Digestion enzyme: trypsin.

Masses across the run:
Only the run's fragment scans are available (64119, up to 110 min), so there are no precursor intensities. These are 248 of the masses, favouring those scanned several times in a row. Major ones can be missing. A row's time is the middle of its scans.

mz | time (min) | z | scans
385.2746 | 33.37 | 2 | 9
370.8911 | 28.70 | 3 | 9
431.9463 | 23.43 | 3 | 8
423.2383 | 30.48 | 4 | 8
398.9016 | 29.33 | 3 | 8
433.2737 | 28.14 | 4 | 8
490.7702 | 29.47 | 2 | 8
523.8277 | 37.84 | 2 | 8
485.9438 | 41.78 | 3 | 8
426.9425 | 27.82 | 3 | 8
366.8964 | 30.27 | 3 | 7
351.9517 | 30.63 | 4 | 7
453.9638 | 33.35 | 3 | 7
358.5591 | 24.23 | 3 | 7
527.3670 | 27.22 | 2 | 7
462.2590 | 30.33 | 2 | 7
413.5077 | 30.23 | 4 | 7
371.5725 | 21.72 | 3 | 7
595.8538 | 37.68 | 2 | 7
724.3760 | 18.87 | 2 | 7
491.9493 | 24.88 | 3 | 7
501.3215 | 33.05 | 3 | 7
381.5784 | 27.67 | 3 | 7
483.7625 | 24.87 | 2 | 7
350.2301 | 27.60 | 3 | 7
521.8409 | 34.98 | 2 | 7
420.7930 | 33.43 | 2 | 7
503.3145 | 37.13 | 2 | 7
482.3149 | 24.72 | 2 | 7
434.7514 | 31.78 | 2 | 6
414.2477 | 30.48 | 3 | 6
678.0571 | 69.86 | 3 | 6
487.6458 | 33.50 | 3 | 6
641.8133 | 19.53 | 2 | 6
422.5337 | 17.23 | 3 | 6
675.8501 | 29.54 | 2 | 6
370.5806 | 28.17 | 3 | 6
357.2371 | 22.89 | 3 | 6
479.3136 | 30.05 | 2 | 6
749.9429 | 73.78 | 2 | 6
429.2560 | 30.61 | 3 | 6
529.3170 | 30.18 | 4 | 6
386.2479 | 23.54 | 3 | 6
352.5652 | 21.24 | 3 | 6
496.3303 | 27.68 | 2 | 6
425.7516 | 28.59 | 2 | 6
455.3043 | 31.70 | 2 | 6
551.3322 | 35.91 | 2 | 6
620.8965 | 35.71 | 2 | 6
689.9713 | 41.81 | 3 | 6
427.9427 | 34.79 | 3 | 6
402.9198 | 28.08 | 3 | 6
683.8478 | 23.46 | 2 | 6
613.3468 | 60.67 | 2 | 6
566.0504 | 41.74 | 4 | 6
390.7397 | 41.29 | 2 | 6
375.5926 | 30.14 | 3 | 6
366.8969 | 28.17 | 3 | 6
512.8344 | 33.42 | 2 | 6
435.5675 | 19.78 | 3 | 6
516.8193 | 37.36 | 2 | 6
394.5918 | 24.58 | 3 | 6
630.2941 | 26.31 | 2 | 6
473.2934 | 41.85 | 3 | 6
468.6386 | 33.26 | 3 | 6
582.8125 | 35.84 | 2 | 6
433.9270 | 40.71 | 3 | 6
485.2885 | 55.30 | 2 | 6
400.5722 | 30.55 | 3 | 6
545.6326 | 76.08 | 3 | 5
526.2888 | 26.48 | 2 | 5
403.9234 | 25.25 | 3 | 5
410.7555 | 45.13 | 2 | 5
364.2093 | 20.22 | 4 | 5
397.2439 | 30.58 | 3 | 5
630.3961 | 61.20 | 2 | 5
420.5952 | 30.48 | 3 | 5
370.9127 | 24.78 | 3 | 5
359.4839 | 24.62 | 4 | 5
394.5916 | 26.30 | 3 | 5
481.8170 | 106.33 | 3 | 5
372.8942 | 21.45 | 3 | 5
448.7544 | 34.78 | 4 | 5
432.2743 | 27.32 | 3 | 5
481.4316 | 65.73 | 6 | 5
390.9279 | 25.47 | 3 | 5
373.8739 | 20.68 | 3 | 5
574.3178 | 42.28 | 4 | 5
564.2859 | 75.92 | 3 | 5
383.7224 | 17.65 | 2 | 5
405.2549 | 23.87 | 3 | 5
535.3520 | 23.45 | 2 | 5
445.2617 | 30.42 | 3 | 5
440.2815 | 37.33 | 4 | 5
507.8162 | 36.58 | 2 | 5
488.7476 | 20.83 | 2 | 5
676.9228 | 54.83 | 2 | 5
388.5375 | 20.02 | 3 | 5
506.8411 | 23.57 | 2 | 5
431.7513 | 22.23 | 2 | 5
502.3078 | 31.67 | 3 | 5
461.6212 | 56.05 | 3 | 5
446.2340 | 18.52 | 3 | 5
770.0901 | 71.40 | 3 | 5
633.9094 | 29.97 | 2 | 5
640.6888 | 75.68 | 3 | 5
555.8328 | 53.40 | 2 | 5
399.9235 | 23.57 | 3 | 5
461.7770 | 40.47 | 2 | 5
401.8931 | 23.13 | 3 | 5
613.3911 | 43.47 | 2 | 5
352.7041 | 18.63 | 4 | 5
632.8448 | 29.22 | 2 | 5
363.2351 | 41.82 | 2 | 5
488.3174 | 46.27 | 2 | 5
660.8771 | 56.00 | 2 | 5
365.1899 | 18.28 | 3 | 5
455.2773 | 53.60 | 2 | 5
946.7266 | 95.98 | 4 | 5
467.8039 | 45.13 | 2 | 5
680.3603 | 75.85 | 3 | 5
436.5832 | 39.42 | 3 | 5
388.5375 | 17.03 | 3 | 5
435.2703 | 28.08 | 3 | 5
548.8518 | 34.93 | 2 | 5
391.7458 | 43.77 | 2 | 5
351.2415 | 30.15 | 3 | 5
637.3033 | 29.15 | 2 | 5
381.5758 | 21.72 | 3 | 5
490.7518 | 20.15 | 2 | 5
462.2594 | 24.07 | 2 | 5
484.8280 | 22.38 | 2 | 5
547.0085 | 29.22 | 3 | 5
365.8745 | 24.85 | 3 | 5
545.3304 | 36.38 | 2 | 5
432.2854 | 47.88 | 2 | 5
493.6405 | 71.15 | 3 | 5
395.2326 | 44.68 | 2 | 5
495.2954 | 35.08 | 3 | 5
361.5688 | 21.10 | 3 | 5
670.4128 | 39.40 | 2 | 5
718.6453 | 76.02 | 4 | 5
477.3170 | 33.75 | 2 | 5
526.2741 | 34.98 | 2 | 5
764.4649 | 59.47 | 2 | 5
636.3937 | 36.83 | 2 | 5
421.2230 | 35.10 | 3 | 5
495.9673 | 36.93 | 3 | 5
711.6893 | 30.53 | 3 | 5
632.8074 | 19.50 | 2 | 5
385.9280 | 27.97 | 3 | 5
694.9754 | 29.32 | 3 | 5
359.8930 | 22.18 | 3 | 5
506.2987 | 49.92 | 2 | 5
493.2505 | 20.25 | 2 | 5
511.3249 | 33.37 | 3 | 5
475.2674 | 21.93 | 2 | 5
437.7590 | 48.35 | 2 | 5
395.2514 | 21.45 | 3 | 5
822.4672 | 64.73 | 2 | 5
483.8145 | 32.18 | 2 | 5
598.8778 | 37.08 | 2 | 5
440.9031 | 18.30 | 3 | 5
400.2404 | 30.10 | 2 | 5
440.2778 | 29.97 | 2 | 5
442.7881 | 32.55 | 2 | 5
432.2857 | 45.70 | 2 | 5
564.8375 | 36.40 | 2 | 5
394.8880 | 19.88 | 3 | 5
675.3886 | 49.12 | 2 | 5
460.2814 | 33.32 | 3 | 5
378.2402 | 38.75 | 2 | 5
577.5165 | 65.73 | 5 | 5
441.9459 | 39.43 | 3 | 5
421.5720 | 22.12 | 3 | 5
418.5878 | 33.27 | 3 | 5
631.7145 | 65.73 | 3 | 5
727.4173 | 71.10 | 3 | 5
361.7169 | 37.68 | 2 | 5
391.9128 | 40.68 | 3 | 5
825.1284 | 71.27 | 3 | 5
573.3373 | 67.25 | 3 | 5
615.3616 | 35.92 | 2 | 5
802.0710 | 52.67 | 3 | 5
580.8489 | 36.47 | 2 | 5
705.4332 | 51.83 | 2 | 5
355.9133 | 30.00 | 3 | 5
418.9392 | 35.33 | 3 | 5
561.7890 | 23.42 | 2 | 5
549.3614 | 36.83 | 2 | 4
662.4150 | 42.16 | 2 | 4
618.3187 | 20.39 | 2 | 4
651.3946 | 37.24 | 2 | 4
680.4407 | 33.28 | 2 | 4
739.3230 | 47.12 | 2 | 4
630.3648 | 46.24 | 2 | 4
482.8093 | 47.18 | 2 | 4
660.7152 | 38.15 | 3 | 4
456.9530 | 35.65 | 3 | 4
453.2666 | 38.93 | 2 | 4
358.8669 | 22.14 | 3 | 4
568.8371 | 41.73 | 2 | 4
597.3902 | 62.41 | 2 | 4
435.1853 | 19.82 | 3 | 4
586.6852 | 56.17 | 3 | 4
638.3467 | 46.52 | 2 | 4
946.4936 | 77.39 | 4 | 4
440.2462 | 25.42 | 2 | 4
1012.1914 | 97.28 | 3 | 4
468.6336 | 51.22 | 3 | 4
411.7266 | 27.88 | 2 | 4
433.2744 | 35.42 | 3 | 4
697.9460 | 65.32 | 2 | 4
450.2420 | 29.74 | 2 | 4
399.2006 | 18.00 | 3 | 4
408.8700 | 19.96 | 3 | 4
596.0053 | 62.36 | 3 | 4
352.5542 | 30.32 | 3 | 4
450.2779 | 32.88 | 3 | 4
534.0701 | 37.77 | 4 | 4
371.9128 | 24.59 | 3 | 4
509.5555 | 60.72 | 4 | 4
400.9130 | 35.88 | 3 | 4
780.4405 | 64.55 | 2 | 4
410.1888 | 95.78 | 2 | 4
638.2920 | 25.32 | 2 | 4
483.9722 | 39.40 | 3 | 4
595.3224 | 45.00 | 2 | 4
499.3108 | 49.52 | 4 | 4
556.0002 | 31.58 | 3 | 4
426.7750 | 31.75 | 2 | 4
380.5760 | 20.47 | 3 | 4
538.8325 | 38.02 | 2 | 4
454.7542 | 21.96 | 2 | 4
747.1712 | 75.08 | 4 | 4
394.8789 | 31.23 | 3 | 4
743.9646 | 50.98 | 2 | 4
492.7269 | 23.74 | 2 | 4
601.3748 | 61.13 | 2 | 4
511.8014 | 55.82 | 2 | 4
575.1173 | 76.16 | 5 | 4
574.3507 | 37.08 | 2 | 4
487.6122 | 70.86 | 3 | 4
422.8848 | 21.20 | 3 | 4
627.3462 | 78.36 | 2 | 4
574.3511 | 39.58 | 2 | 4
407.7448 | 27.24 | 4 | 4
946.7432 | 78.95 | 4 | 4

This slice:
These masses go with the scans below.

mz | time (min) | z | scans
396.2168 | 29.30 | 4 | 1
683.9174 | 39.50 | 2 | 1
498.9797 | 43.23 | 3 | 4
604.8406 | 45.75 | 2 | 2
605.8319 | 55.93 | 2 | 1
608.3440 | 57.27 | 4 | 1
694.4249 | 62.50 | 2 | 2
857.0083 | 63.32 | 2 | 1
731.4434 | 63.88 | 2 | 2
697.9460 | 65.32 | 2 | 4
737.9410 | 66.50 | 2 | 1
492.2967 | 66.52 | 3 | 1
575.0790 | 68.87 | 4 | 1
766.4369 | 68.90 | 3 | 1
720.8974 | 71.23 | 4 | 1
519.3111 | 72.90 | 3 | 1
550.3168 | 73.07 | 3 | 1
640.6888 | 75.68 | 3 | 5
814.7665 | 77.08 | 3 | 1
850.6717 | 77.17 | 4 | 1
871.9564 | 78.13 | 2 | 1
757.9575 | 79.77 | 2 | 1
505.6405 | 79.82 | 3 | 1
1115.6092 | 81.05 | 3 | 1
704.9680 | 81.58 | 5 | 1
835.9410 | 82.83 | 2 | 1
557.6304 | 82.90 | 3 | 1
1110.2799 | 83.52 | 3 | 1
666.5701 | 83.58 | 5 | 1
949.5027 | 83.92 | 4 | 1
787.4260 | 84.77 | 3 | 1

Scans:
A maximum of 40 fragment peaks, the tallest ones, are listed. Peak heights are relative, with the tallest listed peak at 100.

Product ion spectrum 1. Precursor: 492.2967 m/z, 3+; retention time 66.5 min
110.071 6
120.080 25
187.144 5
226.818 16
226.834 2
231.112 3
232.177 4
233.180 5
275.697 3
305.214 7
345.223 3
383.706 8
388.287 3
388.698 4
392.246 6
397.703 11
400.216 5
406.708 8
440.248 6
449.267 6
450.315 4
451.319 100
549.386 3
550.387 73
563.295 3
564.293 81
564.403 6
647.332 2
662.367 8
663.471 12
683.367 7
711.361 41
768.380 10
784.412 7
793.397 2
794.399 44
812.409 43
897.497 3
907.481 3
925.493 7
Sequence: [TMTpro]-SGDFTLVK[TMTpro]
Match probability: 99%
Fragment matches: 120.080 is imm. F, 275.697 is y2^2, 305.214 is tag ion, 392.246 is b1, 449.267 is b2, 451.319 is y1, 550.387 is y2, 564.293 is b3, 663.471 is y3, 683.367 is a4, 711.361 is b4, 784.412 is a5, 794.399 is b5-18, 812.409 is b5, 897.497 is a6, 907.481 is b6-18, 925.493 is b6

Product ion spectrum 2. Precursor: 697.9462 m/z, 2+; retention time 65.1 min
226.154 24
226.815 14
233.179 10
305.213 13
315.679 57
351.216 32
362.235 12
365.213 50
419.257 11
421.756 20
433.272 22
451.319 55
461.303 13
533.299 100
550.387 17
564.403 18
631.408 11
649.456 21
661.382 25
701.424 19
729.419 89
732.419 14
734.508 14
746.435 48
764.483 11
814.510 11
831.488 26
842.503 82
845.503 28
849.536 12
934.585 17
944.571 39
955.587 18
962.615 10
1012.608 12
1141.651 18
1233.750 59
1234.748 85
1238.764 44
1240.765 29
Sequence: [TMTpro]-GVGLDVVK[TMTpro]
Match probability: 99%
Fragment matches: 305.213 is tag ion, 362.235 is b1, 451.319 is y1, 461.303 is b2, 550.387 is y2, 631.408 is b4, 649.456 is y3, 746.435 is b5, 764.483 is y4, 845.503 is b6, 934.585 is y6, 944.571 is b7
Probably mixed in: [TMTpro]-QIDAVLK[TMTpro], 2+, precursor 697.95. Ions: 564.403 is y2, 661.382 is b3, 732.419 is b4, 734.508 is y4, 831.488 is b5, 849.536 is y5, 962.615 is y6

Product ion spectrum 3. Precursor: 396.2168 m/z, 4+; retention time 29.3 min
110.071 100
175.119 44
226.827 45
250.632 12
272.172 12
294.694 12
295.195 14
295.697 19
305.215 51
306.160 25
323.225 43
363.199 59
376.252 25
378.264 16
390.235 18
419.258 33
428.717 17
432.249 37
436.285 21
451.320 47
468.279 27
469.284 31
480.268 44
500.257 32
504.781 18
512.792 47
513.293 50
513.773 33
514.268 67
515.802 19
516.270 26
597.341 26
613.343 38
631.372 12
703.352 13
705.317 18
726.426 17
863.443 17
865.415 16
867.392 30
Sequence: [TMTpro]-NQGDHLLHSTR
Match probability: 99%
Fragment matches: 110.071 is imm. H, 175.119 is y1, 250.632 is y4^2, 305.215 is tag ion, 363.199 is y3, 419.258 is b1, 428.717 is b5^2, 432.249 is y7^2, 500.257 is y4, 613.343 is y5, 726.426 is y6

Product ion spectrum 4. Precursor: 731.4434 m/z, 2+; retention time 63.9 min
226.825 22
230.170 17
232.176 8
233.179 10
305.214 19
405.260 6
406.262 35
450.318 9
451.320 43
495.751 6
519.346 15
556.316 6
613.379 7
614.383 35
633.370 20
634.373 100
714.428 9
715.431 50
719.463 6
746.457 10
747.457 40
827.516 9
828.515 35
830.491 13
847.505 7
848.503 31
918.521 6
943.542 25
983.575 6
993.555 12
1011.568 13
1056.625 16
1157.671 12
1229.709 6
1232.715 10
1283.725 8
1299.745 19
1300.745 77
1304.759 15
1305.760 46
Sequence: [TMTpro]-TIDITYK[TMTpro]
Match probability: 99%
Fragment matches: 305.214 is tag ion, 406.262 is b1, 451.320 is y1, 519.346 is b2, 614.383 is y2, 634.373 is b3, 715.431 is y3, 719.463 is a4, 747.457 is b4, 828.515 is y4, 830.491 is b5-18, 848.503 is b5, 943.542 is y5, 983.575 is a6, 993.555 is b6-18, 1011.568 is b6, 1056.625 is y6

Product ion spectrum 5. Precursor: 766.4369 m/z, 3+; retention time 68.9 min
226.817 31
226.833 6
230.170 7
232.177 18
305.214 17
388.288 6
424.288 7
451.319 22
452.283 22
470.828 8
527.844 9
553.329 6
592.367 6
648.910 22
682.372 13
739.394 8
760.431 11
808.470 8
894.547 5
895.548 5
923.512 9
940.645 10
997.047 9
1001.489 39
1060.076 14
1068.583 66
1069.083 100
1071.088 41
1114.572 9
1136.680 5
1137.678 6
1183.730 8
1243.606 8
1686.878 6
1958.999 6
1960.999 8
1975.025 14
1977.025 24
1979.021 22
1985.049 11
Sequence: [TMTpro]-FTEGFDIENGK[TMTpro]K[TMTpro]
Match probability: 99%
Fragment matches: 305.214 is tag ion, 424.288 is a1, 451.319 is y1, 452.283 is b1, 470.828 is y3^2, 527.844 is y4^2, 553.329 is b2, 592.367 is y5^2, 648.910 is y6^2, 682.372 is b3, 739.394 is b4, 760.431 is prec-18^3, 808.470 is y9^2, 923.512 is y11^2, 940.645 is y3, 1001.489 is b6, 1114.572 is b7, 1183.730 is y5, 1243.606 is b8

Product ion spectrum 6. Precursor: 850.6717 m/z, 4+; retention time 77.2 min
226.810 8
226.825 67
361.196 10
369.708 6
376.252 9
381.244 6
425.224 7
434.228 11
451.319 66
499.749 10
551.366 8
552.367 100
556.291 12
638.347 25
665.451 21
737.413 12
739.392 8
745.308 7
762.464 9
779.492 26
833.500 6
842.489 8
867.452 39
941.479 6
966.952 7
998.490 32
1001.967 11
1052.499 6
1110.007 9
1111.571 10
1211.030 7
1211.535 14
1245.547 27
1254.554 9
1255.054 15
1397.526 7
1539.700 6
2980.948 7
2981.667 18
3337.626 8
Sequence: [TMTpro]-AFDTQMISSMQYSHATDSDSINLTK[TMTpro]
Match probability: 99%
Fragment matches: 376.252 is b1, 381.244 is y4-18^2, 451.319 is y1, 552.367 is y2, 638.347 is b3, 665.451 is y3, 739.392 is b4, 762.464 is y4-17, 779.492 is y4, 867.452 is b5, 998.490 is b6, 1001.967 is b15^2, 1052.499 is b16^2, 1110.007 is b17^2, 1111.571 is b7, 1211.030 is b19^2, 1211.535 is b19^2+i, 1245.547 is b20-18^2, 1254.554 is b20^2, 1255.054 is b20^2+i

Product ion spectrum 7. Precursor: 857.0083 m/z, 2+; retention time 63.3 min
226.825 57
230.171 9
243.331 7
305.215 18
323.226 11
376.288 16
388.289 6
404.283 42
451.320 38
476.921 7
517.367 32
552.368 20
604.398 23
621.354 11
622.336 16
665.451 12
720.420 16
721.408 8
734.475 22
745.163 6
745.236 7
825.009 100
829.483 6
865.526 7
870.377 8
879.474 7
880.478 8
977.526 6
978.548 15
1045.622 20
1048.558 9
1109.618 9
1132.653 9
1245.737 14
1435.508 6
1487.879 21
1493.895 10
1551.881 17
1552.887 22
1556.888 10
Sequence: [TMTpro]-VISPM[Oxidation]EAITK[TMTpro]
Match probability: 99%
Fragment matches: 305.215 is tag ion, 376.288 is a1, 404.283 is b1, 451.320 is y1, 517.367 is b2, 552.368 is y2, 604.398 is b3, 665.451 is y3, 825.009 is prec-64^2, 865.526 is y5, 977.526 is b6, 1045.622 is y7-64, 1048.558 is b7, 1109.618 is y7, 1132.653 is y8-64, 1245.737 is y9-64

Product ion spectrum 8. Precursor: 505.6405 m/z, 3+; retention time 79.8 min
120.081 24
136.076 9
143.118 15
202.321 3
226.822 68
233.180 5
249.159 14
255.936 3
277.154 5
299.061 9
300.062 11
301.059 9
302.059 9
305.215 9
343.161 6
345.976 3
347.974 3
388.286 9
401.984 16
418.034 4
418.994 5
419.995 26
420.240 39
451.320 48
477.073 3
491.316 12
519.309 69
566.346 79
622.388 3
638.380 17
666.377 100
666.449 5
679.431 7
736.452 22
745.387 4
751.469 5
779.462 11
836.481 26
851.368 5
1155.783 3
Sequence: [TMTpro]-DVFLGLDK[TMTpro]
Match probability: 99%
Fragment matches: 120.081 is imm. F, 305.215 is tag ion, 420.240 is b1, 451.320 is y1, 491.316 is a2, 519.309 is b2, 566.346 is y2, 638.380 is a3, 666.377 is b3, 679.431 is y3, 736.452 is y4, 751.469 is a4, 779.462 is b4, 836.481 is b5

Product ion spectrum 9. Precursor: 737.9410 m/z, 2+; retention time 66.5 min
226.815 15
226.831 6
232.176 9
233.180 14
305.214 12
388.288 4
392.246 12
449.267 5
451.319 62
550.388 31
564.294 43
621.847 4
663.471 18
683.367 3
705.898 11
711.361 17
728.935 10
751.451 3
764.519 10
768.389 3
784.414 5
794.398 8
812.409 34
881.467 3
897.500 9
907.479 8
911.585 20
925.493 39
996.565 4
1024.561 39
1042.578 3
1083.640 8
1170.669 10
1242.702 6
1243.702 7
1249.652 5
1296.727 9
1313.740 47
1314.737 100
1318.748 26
Same neutral mass as scan 1, at another charge and at about the same time. Recurring here: that scan's b2, b3, b4, b5, b6, y1, y2 and y3.
Sequence: [TMTpro]-SGDFTLVK[TMTpro]
Match probability: 99%
Fragment matches: 305.214 is tag ion, 392.246 is b1, 449.267 is b2, 451.319 is y1, 550.388 is y2, 564.294 is b3, 663.471 is y3, 683.367 is a4, 711.361 is b4, 728.935 is prec-18^2, 764.519 is y4, 784.414 is a5, 794.398 is b5-18, 812.409 is b5, 897.500 is a6, 907.479 is b6-18, 911.585 is y5, 925.493 is b6, 996.565 is a7, 1024.561 is b7, 1083.640 is y7

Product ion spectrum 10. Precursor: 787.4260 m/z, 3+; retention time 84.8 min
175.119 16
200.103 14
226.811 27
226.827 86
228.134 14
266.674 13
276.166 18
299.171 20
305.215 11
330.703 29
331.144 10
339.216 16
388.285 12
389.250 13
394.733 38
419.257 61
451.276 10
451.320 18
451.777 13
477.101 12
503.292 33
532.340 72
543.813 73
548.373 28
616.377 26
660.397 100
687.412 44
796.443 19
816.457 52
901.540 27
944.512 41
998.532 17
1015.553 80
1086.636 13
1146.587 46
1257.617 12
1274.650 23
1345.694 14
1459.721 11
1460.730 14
Sequence: [TMTpro]-NLQQLNAQMAQEAINLTR
Match probability: 99%
Fragment matches: 175.119 is y1, 200.103 is internal AQ, 228.134 is internal LN, 276.166 is y2, 299.171 is internal LNA, 305.215 is tag ion, 331.144 is internal AQM, 389.250 is y3, 419.257 is b1, 503.292 is y4, 532.340 is b2, 616.377 is y5, 660.397 is b3, 687.412 is y6, 816.457 is y7, 901.540 is b5, 944.512 is y8, 998.532 is y9-17, 1015.553 is y9, 1146.587 is y10, 1257.617 is y11-17, 1274.650 is y11, 1345.694 is y12, 1459.721 is y13, 1460.730 is y13+i

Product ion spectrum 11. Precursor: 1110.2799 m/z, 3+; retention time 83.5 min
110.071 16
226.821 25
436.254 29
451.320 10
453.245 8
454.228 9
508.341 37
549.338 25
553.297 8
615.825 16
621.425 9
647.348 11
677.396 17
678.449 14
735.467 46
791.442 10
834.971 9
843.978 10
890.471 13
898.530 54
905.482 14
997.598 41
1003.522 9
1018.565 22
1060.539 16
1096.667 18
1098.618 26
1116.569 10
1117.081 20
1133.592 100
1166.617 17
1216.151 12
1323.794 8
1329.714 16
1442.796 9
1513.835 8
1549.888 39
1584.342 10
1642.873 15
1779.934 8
Sequence: [TMTpro]-MIQNNLDPVIAEHPENLVVYGGIGK[TMTpro]
Match probability: 99%
Fragment matches: 110.071 is imm. H, 436.254 is b1, 451.320 is y1, 454.228 is internal PENL, 508.341 is y2, 549.338 is b2, 553.297 is internal PENLV, 621.425 is y3, 647.348 is internal PVIAEH, 677.396 is b3, 678.449 is y4, 735.467 is y5, 791.442 is b4, 834.971 is y13-18^2, 843.978 is y13^2, 890.471 is b13^2, 898.530 is y6, 905.482 is b5, 997.598 is y7, 1003.522 is b15^2, 1018.565 is b6, 1060.539 is b16^2, 1096.667 is y8, 1098.618 is y18^2, 1116.569 is b7-17, 1117.081 is b17^2, 1133.592 is b7, 1166.617 is b18^2, 1216.151 is b19^2, 1323.794 is y10, 1329.714 is b9, 1442.796 is b10, 1513.835 is b11, 1549.888 is y12, 1642.873 is b12, 1779.934 is b13

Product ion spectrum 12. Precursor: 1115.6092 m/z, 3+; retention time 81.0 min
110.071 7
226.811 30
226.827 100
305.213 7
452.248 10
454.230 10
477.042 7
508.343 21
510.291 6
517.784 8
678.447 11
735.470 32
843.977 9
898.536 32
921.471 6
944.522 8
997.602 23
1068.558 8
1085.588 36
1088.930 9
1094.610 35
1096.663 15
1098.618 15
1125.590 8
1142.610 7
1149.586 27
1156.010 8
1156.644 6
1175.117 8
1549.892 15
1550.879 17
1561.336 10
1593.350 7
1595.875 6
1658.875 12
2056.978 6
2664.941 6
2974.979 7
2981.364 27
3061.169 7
Compared with scan 11, the neutral mass is about 15.99 Da heavier. The peaks in common include scan 11's y4, y5, y6, y7, y8, y12, y13^2 and y18^2. Moved by the same mass: that scan's b1 to 452.248, b5 to 921.471, b7 to 1149.586, b12 to 1658.875.
Sequence: [TMTpro]-M[Oxidation]IQNNLDPVIAEHPENLVVYGGIGK[TMTpro]
Match probability: 99%
Fragment matches: 110.071 is imm. H, 305.213 is tag ion, 452.248 is b1, 454.230 is internal PENL, 508.343 is y2, 510.291 is internal PVIAE, 678.447 is y4, 735.470 is y5, 843.977 is y13^2, 898.536 is y6, 921.471 is b5, 997.602 is y7, 1068.558 is b16^2, 1085.588 is b7-64, 1096.663 is y8, 1098.618 is y18^2, 1149.586 is b7, 1549.892 is y12, 1658.875 is b12

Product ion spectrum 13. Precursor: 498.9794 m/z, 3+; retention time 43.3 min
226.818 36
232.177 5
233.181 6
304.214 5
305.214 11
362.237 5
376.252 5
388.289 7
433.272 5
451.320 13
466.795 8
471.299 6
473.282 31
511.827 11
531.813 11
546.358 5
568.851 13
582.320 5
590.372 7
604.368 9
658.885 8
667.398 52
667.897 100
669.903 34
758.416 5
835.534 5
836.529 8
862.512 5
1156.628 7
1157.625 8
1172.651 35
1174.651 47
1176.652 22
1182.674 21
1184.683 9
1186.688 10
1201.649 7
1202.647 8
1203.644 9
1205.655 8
Sequence: [TMTpro]-K[TMTpro]AVDNALR
Match probability: 70%
Fragment matches: 305.214 is tag ion, 473.282 is y4, 511.827 is b4^2, 568.851 is b5^2, 604.368 is b6^2, 758.416 is y7

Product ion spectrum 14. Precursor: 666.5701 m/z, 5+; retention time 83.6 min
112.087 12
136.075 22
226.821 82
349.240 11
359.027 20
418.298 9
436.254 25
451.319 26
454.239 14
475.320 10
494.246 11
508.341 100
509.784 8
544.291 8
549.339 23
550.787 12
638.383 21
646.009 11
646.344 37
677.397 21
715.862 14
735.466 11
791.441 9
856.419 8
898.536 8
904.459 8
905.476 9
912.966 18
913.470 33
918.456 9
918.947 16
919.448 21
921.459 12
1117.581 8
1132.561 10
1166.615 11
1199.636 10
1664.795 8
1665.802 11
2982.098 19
The same neutral mass as scan 11, in a different charge state and at about the same time. Shared peaks include that scan's b3, b4, b5, b18^2, y1, y2, y5 and y6.
Sequence: [TMTpro]-MIQNNLDPVIAEHPENLVVYGGIGK[TMTpro]
Match probability: 90%
Fragment matches: 136.075 is imm. Y, 436.254 is b1, 451.319 is y1, 508.341 is y2, 549.339 is b2, 677.397 is b3, 735.466 is y5, 791.441 is b4, 898.536 is y6, 905.476 is b5, 1166.615 is b18^2

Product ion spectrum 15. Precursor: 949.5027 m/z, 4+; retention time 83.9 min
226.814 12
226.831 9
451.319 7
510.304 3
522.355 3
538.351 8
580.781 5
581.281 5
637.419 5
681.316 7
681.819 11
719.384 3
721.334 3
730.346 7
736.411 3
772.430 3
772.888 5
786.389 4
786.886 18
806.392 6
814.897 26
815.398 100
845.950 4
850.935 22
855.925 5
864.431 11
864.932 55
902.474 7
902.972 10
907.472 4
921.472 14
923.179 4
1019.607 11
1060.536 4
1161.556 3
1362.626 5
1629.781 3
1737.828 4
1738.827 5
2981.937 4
Sequence: [TMTpro]-TFAQDVALHIAAM[Oxidation]NPM[Oxidation]AISSEQIPADVVSK[TMTpro]
Match probability: 60%
Fragment matches: 451.319 is y1, 510.304 is y7^2, 538.351 is y2, 637.419 is y3, 736.411 is b11^2, 902.474 is b14^2, 902.972 is b14^2+i, 1019.607 is y7

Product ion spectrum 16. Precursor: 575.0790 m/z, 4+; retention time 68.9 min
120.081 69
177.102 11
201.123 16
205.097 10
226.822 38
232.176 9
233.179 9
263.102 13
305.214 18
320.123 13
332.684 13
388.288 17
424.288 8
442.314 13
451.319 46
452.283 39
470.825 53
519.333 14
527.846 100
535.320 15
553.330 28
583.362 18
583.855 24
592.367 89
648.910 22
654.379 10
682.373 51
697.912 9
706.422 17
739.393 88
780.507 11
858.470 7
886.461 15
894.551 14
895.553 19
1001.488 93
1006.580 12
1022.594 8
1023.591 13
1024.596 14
Same neutral mass as scan 5, in a different charge state and at about the same time. Shared peaks include that scan's b3, b4, b6, y1, y3^2, y4^2, y5^2 and y6^2.
Sequence: [TMTpro]-FTEGFDIENGK[TMTpro]K[TMTpro]
Match probability: 99%
Fragment matches: 120.081 is imm. F, 177.102 is internal GF-28, 205.097 is internal GF, 263.102 is internal FD, 305.214 is tag ion, 320.123 is internal GFD, 424.288 is a1, 442.314 is y2^2, 451.319 is y1, 452.283 is b1, 470.825 is y3^2, 519.333 is y4-17^2, 527.846 is y4^2, 535.320 is b2-18, 553.330 is b2, 583.362 is y5-18^2, 583.855 is y5-17^2, 592.367 is y5^2, 648.910 is y6^2, 654.379 is a3, 682.373 is b3, 697.912 is y7-17^2, 706.422 is y7^2, 739.393 is b4, 858.470 is a5, 886.461 is b5, 1001.488 is b6

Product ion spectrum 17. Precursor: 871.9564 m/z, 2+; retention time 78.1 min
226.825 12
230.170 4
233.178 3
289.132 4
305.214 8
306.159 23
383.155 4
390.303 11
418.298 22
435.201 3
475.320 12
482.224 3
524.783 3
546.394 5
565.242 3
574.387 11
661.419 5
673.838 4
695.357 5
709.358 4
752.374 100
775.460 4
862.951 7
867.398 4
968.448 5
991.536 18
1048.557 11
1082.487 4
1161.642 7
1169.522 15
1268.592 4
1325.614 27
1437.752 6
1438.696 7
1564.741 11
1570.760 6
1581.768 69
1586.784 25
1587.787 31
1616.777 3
Sequence: [TMTpro]-LGVSNTDGLFEMR
Match probability: 99%
Fragment matches: 289.132 is y2-17, 305.214 is tag ion, 306.159 is y2, 390.303 is a1, 418.298 is b1, 435.201 is y3, 475.320 is b2, 546.394 is a3, 565.242 is y4-17, 574.387 is b3, 661.419 is b4, 695.357 is y5, 752.374 is y6, 775.460 is b5, 862.951 is prec-18^2, 867.398 is y7, 968.448 is y8, 991.536 is b7, 1048.557 is b8, 1082.487 is y9, 1161.642 is b9, 1169.522 is y10, 1268.592 is y11, 1325.614 is y12, 1437.752 is b11

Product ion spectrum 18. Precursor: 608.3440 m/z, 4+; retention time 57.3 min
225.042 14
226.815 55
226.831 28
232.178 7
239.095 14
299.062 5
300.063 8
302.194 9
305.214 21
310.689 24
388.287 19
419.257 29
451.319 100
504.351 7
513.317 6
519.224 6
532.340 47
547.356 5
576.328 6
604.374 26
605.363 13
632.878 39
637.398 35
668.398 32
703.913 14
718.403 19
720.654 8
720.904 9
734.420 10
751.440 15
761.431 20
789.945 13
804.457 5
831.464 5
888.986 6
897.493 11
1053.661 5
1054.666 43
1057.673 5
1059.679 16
Sequence: [TMTpro]-NLADGK[TMTpro]GAADGTNWK[TMTpro]
Match probability: 99%
Fragment matches: 305.214 is tag ion, 310.689 is y2-17^2, 419.257 is b1, 451.319 is y1, 504.351 is a2, 532.340 is b2, 632.878 is b7^2, 637.398 is y2, 668.398 is b8^2, 703.913 is b9^2, 718.403 is b4, 734.420 is y3-17, 751.440 is y3, 761.431 is b10^2, 789.945 is b11^2, 831.464 is b12-18^2

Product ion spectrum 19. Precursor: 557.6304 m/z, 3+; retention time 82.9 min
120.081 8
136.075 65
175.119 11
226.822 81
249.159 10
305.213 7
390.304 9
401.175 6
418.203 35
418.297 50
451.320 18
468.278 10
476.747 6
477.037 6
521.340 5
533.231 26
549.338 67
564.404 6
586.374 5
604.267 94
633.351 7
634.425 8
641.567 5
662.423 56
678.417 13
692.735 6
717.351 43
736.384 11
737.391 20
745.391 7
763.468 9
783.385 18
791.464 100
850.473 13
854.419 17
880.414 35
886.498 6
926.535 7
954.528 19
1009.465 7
Sequence: [TMTpro]-LMLEYIADNER
Match probability: 99%
Fragment matches: 136.075 is imm. Y, 175.119 is y1, 305.213 is tag ion, 390.304 is a1, 401.175 is y3-17, 418.203 is y3, 418.297 is b1, 521.340 is a2, 533.231 is y4, 549.338 is b2, 604.267 is y5, 634.425 is a3, 662.423 is b3, 717.351 is y6, 763.468 is a4, 791.464 is b4, 880.414 is y7, 926.535 is a5, 954.528 is b5, 1009.465 is y8

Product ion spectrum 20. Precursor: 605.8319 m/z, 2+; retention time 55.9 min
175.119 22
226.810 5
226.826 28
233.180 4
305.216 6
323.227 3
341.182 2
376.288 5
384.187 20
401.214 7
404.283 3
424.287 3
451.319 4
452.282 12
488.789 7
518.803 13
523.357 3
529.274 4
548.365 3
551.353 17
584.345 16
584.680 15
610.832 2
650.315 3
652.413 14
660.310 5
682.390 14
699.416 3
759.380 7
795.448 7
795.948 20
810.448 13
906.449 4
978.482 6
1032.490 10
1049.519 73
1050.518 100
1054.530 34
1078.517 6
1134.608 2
Sequence: [TMTpro]-FVMQPER
Match probability: 99%
Fragment matches: 175.119 is y1, 305.216 is tag ion, 384.187 is y3-17, 401.214 is y3, 424.287 is a1, 452.282 is b1, 523.357 is a2, 529.274 is y4, 551.353 is b2, 660.310 is y5, 682.390 is b3, 759.380 is y6, 810.448 is b4

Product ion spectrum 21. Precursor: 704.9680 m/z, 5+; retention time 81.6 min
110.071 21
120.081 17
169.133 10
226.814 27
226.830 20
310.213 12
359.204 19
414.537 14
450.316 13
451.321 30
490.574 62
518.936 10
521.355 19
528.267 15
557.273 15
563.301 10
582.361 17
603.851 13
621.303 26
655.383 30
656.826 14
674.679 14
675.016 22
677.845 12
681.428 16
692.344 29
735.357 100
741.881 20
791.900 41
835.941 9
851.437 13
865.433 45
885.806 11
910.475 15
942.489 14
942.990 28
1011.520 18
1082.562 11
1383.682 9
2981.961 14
Sequence: [TMTpro]-NFHEGSHQIDIFPVLVATEATHTEALPSR
Match probability: 90%
Fragment matches: 110.071 is imm. H, 120.081 is imm. F, 310.213 is internal PVL, 359.204 is y3, 414.537 is b8^3, 490.574 is b10^3, 528.267 is b11^3, 557.273 is b7^2, 621.303 is b8^2, 656.826 is y12^2, 677.845 is b9^2, 692.344 is y13^2, 735.357 is b10^2, 741.881 is y14^2, 791.900 is b11^2, 865.433 is b12^2, 910.475 is y8, 1011.520 is y9, 1082.562 is y10, 1383.682 is y13

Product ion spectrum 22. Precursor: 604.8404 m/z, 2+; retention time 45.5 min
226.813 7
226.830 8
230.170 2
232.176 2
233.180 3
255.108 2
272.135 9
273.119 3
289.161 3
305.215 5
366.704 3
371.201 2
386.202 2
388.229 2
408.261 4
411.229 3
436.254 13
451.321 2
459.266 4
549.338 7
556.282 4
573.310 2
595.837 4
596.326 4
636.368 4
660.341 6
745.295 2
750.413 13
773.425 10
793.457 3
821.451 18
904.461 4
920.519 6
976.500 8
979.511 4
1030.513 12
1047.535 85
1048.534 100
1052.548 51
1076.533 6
Sequence: [TMTpro]-MISNAVNR
Match probability: 99%
Fragment matches: 255.108 is internal SNA-18, 272.135 is y2-17, 273.119 is internal SNA, 289.161 is y2, 305.215 is tag ion, 371.201 is y3-17, 386.202 is internal ISNA, 388.229 is y3, 408.261 is a1, 436.254 is b1, 459.266 is y4, 549.338 is b2, 556.282 is y5-17, 573.310 is y5, 595.837 is prec-18^2, 596.326 is prec-17^2, 636.368 is b3, 660.341 is y6, 750.413 is b4, 773.425 is y7, 793.457 is a5, 821.451 is b5, 920.519 is b6

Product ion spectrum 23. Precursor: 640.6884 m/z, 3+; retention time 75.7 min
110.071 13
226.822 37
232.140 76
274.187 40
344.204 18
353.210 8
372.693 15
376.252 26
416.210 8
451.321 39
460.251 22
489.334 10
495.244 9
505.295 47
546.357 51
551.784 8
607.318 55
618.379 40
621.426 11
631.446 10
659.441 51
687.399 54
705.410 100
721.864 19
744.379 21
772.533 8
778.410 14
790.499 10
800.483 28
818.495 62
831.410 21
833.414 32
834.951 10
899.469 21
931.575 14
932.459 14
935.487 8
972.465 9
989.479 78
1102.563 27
Sequence: [TMTpro]-AELSLIGTSHFIDGR
Match probability: 99%
Fragment matches: 110.071 is imm. H, 232.140 is y2, 372.693 is y6^2, 376.252 is b1, 416.210 is y7^2, 460.251 is y4, 495.244 is y9^2, 505.295 is b2, 551.784 is y10^2, 607.318 is y5, 618.379 is b3, 687.399 is b4-18, 705.410 is b4, 744.379 is y6, 790.499 is a5, 800.483 is b5-18, 818.495 is b5, 831.410 is y7, 931.575 is b6, 932.459 is y8, 989.479 is y9, 1102.563 is y10

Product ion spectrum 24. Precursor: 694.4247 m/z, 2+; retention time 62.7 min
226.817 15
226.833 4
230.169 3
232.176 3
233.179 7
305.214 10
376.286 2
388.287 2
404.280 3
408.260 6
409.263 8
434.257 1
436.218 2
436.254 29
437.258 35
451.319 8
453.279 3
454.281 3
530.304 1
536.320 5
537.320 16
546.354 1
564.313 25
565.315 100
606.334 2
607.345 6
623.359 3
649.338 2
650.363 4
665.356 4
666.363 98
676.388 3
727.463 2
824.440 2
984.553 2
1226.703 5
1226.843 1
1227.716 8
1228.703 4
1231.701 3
Sequence: [TMTpro]-VAADYLK[TMTpro]
Match probability: 90%
Fragment matches: 305.214 is tag ion, 376.286 is a1, 404.280 is b1, 451.319 is y1, 546.354 is b3, 727.463 is y3, 824.440 is b5, 984.553 is y6

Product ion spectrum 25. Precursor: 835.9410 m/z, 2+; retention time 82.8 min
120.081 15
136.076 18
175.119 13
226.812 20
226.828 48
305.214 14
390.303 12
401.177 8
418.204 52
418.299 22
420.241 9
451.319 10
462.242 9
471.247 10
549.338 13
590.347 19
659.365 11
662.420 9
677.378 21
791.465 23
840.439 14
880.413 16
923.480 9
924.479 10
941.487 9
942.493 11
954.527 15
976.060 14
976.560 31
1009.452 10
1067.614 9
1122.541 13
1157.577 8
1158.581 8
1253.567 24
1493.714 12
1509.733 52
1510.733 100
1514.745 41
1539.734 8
Same neutral mass as scan 19, in a different charge state and at about the same time. Recurring here: that scan's b2, b3, b4, b5, y1, y3, y7 and y8.
Sequence: [TMTpro]-LMLEYIADNER
Match probability: 99%
Fragment matches: 136.076 is imm. Y, 175.119 is y1, 305.214 is tag ion, 390.303 is a1, 401.177 is y3-17, 418.204 is y3, 418.299 is b1, 549.338 is b2, 662.420 is b3, 791.465 is b4, 880.413 is y7, 954.527 is b5, 1009.452 is y8, 1067.614 is b6, 1122.541 is y9

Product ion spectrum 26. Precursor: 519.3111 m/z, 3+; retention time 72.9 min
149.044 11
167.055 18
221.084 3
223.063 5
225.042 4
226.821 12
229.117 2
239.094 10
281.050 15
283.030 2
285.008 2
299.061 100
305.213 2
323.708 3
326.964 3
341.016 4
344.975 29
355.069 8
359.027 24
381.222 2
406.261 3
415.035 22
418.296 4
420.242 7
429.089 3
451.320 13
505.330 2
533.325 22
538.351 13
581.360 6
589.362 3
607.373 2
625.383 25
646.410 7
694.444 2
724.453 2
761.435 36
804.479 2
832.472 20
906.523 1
Sequence: [TMTpro]-DLLDAVSSK[TMTpro]
Match probability: 99%
Fragment matches: 305.213 is tag ion, 420.242 is b1, 451.320 is y1, 505.330 is a2, 533.325 is b2, 538.351 is y2, 607.373 is y3-18, 625.383 is y3, 646.410 is b3, 724.453 is y4, 761.435 is b4, 804.479 is a5, 832.472 is b5

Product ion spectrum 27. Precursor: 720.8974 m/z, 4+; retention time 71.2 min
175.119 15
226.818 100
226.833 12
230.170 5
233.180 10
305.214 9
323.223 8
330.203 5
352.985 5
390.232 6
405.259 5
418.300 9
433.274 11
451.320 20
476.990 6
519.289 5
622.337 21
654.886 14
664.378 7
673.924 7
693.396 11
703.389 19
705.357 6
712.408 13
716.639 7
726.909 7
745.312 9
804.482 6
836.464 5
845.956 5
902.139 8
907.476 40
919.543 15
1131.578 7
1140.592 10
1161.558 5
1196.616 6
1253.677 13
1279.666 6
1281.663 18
Sequence: no confident match

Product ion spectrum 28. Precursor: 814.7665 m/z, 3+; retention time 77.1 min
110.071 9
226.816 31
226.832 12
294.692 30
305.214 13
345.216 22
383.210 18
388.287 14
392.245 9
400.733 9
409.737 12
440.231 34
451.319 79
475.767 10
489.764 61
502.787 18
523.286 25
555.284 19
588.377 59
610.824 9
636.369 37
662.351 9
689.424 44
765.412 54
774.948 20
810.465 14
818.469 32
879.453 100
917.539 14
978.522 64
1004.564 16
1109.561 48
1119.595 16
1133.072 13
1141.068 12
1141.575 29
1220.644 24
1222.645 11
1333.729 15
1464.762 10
Sequence: [TMTpro]-SMLENVMLTDSVETHK[TMTpro]
Match probability: 99%
Fragment matches: 110.071 is imm. H, 294.692 is y2^2, 305.214 is tag ion, 345.216 is y3^2, 392.245 is b1, 400.733 is y4-18^2, 409.737 is y4^2, 451.319 is y1, 502.787 is y6^2, 523.286 is b2, 588.377 is y2, 610.824 is y8^2, 636.369 is b3, 689.424 is y3, 765.412 is b4, 818.469 is y4, 879.453 is b5, 917.539 is y5, 978.522 is b6, 1004.564 is y6, 1109.561 is b7, 1119.595 is y7, 1220.644 is y8, 1222.645 is b8, 1333.729 is y9, 1464.762 is y10

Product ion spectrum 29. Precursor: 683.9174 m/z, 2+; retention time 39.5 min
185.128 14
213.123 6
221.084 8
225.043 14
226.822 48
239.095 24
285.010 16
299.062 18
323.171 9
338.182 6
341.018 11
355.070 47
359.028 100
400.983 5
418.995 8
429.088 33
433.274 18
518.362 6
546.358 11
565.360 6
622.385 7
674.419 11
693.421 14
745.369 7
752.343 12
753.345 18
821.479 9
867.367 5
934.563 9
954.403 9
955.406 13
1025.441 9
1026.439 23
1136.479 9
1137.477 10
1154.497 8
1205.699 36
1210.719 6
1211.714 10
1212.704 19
Sequence: [TMTpro]-QIQAGGGK[TMTpro]
Match probability: 90%
Fragment matches: 433.274 is b1, 518.362 is a2, 546.358 is b2, 565.360 is y3, 622.385 is y4, 674.419 is b3, 693.421 is y5, 821.479 is y6, 934.563 is y7

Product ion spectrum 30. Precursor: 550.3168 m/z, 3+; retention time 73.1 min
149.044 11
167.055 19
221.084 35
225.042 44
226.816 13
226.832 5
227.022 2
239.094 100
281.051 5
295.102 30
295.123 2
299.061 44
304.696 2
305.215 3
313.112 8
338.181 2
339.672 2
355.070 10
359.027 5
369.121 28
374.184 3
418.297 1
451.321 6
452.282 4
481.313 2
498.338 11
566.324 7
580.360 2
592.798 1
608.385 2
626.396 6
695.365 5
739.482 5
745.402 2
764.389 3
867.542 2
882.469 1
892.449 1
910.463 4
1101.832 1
Sequence: [TMTpro]-FNESQIQPLLR
Match probability: 90%
Fragment matches: 305.215 is tag ion, 452.282 is b1, 481.313 is y4-17, 498.338 is y4, 566.324 is b2, 626.396 is y5, 695.365 is b3, 739.482 is y6, 764.389 is b4-18, 867.542 is y7, 892.449 is b5-18, 910.463 is b5

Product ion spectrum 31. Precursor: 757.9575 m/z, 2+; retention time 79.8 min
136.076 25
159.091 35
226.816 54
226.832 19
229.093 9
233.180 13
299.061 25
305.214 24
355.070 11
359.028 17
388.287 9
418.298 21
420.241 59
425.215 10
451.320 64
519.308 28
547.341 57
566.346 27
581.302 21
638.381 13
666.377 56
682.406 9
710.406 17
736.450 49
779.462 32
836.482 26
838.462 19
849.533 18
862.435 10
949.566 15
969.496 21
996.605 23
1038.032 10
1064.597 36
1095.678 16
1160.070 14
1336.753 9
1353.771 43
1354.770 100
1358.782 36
Same neutral mass as scan 8, at another charge and at about the same time. Recurring here: that scan's b1, b2, b3, b4, b5, y1, y2 and y4.
Sequence: [TMTpro]-DVFLGLDK[TMTpro]
Match probability: 99%
Fragment matches: 305.214 is tag ion, 420.241 is b1, 451.320 is y1, 519.308 is b2, 566.346 is y2, 638.381 is a3, 666.377 is b3, 736.450 is y4, 779.462 is b4, 836.482 is b5, 849.533 is y5, 949.566 is b6, 996.605 is y6, 1064.597 is b7, 1095.678 is y7
Probably mixed in: [TMTpro]-LEYQWTNNIGDAHTIGTRPDNGMLSLGVSYR, 5+, precursor 757.38. Ions: 425.215 is y3, 547.341 is b2, 581.302 is y5, 710.406 is b3, 838.462 is b4

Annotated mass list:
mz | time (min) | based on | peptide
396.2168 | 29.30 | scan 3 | [TMTpro]-NQGDHLLHSTR
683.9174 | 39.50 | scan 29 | [TMTpro]-QIQAGGGK[TMTpro]
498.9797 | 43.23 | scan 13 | [TMTpro]-K[TMTpro]AVDNALR (uncertain)
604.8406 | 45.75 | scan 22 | [TMTpro]-MISNAVNR
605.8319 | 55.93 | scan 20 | [TMTpro]-FVMQPER
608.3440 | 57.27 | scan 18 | [TMTpro]-NLADGK[TMTpro]GAADGTNWK[TMTpro]
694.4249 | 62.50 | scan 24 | [TMTpro]-VAADYLK[TMTpro]
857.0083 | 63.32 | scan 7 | [TMTpro]-VISPM[Oxidation]EAITK[TMTpro]
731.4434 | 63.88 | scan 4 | [TMTpro]-TIDITYK[TMTpro]
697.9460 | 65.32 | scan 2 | [TMTpro]-GVGLDVVK[TMTpro]
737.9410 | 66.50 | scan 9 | [TMTpro]-SGDFTLVK[TMTpro]
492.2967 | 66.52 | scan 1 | [TMTpro]-SGDFTLVK[TMTpro]
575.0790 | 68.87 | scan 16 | [TMTpro]-FTEGFDIENGK[TMTpro]K[TMTpro]
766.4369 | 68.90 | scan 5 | [TMTpro]-FTEGFDIENGK[TMTpro]K[TMTpro]
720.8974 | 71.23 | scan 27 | no label
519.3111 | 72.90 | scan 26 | [TMTpro]-DLLDAVSSK[TMTpro]
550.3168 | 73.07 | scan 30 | [TMTpro]-FNESQIQPLLR
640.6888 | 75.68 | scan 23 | [TMTpro]-AELSLIGTSHFIDGR
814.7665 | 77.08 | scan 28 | [TMTpro]-SMLENVMLTDSVETHK[TMTpro]
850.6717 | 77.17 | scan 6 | [TMTpro]-AFDTQMISSMQYSHATDSDSINLTK[TMTpro]
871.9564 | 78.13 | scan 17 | [TMTpro]-LGVSNTDGLFEMR
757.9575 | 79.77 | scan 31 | [TMTpro]-DVFLGLDK[TMTpro]
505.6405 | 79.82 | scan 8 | [TMTpro]-DVFLGLDK[TMTpro]
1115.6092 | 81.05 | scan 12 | [TMTpro]-M[Oxidation]IQNNLDPVIAEHPENLVVYGGIGK[TMTpro]
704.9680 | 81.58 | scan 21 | [TMTpro]-NFHEGSHQIDIFPVLVATEATHTEALPSR
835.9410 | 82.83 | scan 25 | [TMTpro]-LMLEYIADNER
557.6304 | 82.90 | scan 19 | [TMTpro]-LMLEYIADNER
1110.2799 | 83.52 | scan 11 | [TMTpro]-MIQNNLDPVIAEHPENLVVYGGIGK[TMTpro]
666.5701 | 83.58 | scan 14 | [TMTpro]-MIQNNLDPVIAEHPENLVVYGGIGK[TMTpro]
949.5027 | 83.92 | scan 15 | [TMTpro]-TFAQDVALHIAAM[Oxidation]NPM[Oxidation]AISSEQIPADVVSK[TMTpro] (uncertain)
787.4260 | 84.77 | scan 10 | [TMTpro]-NLQQLNAQMAQEAINLTR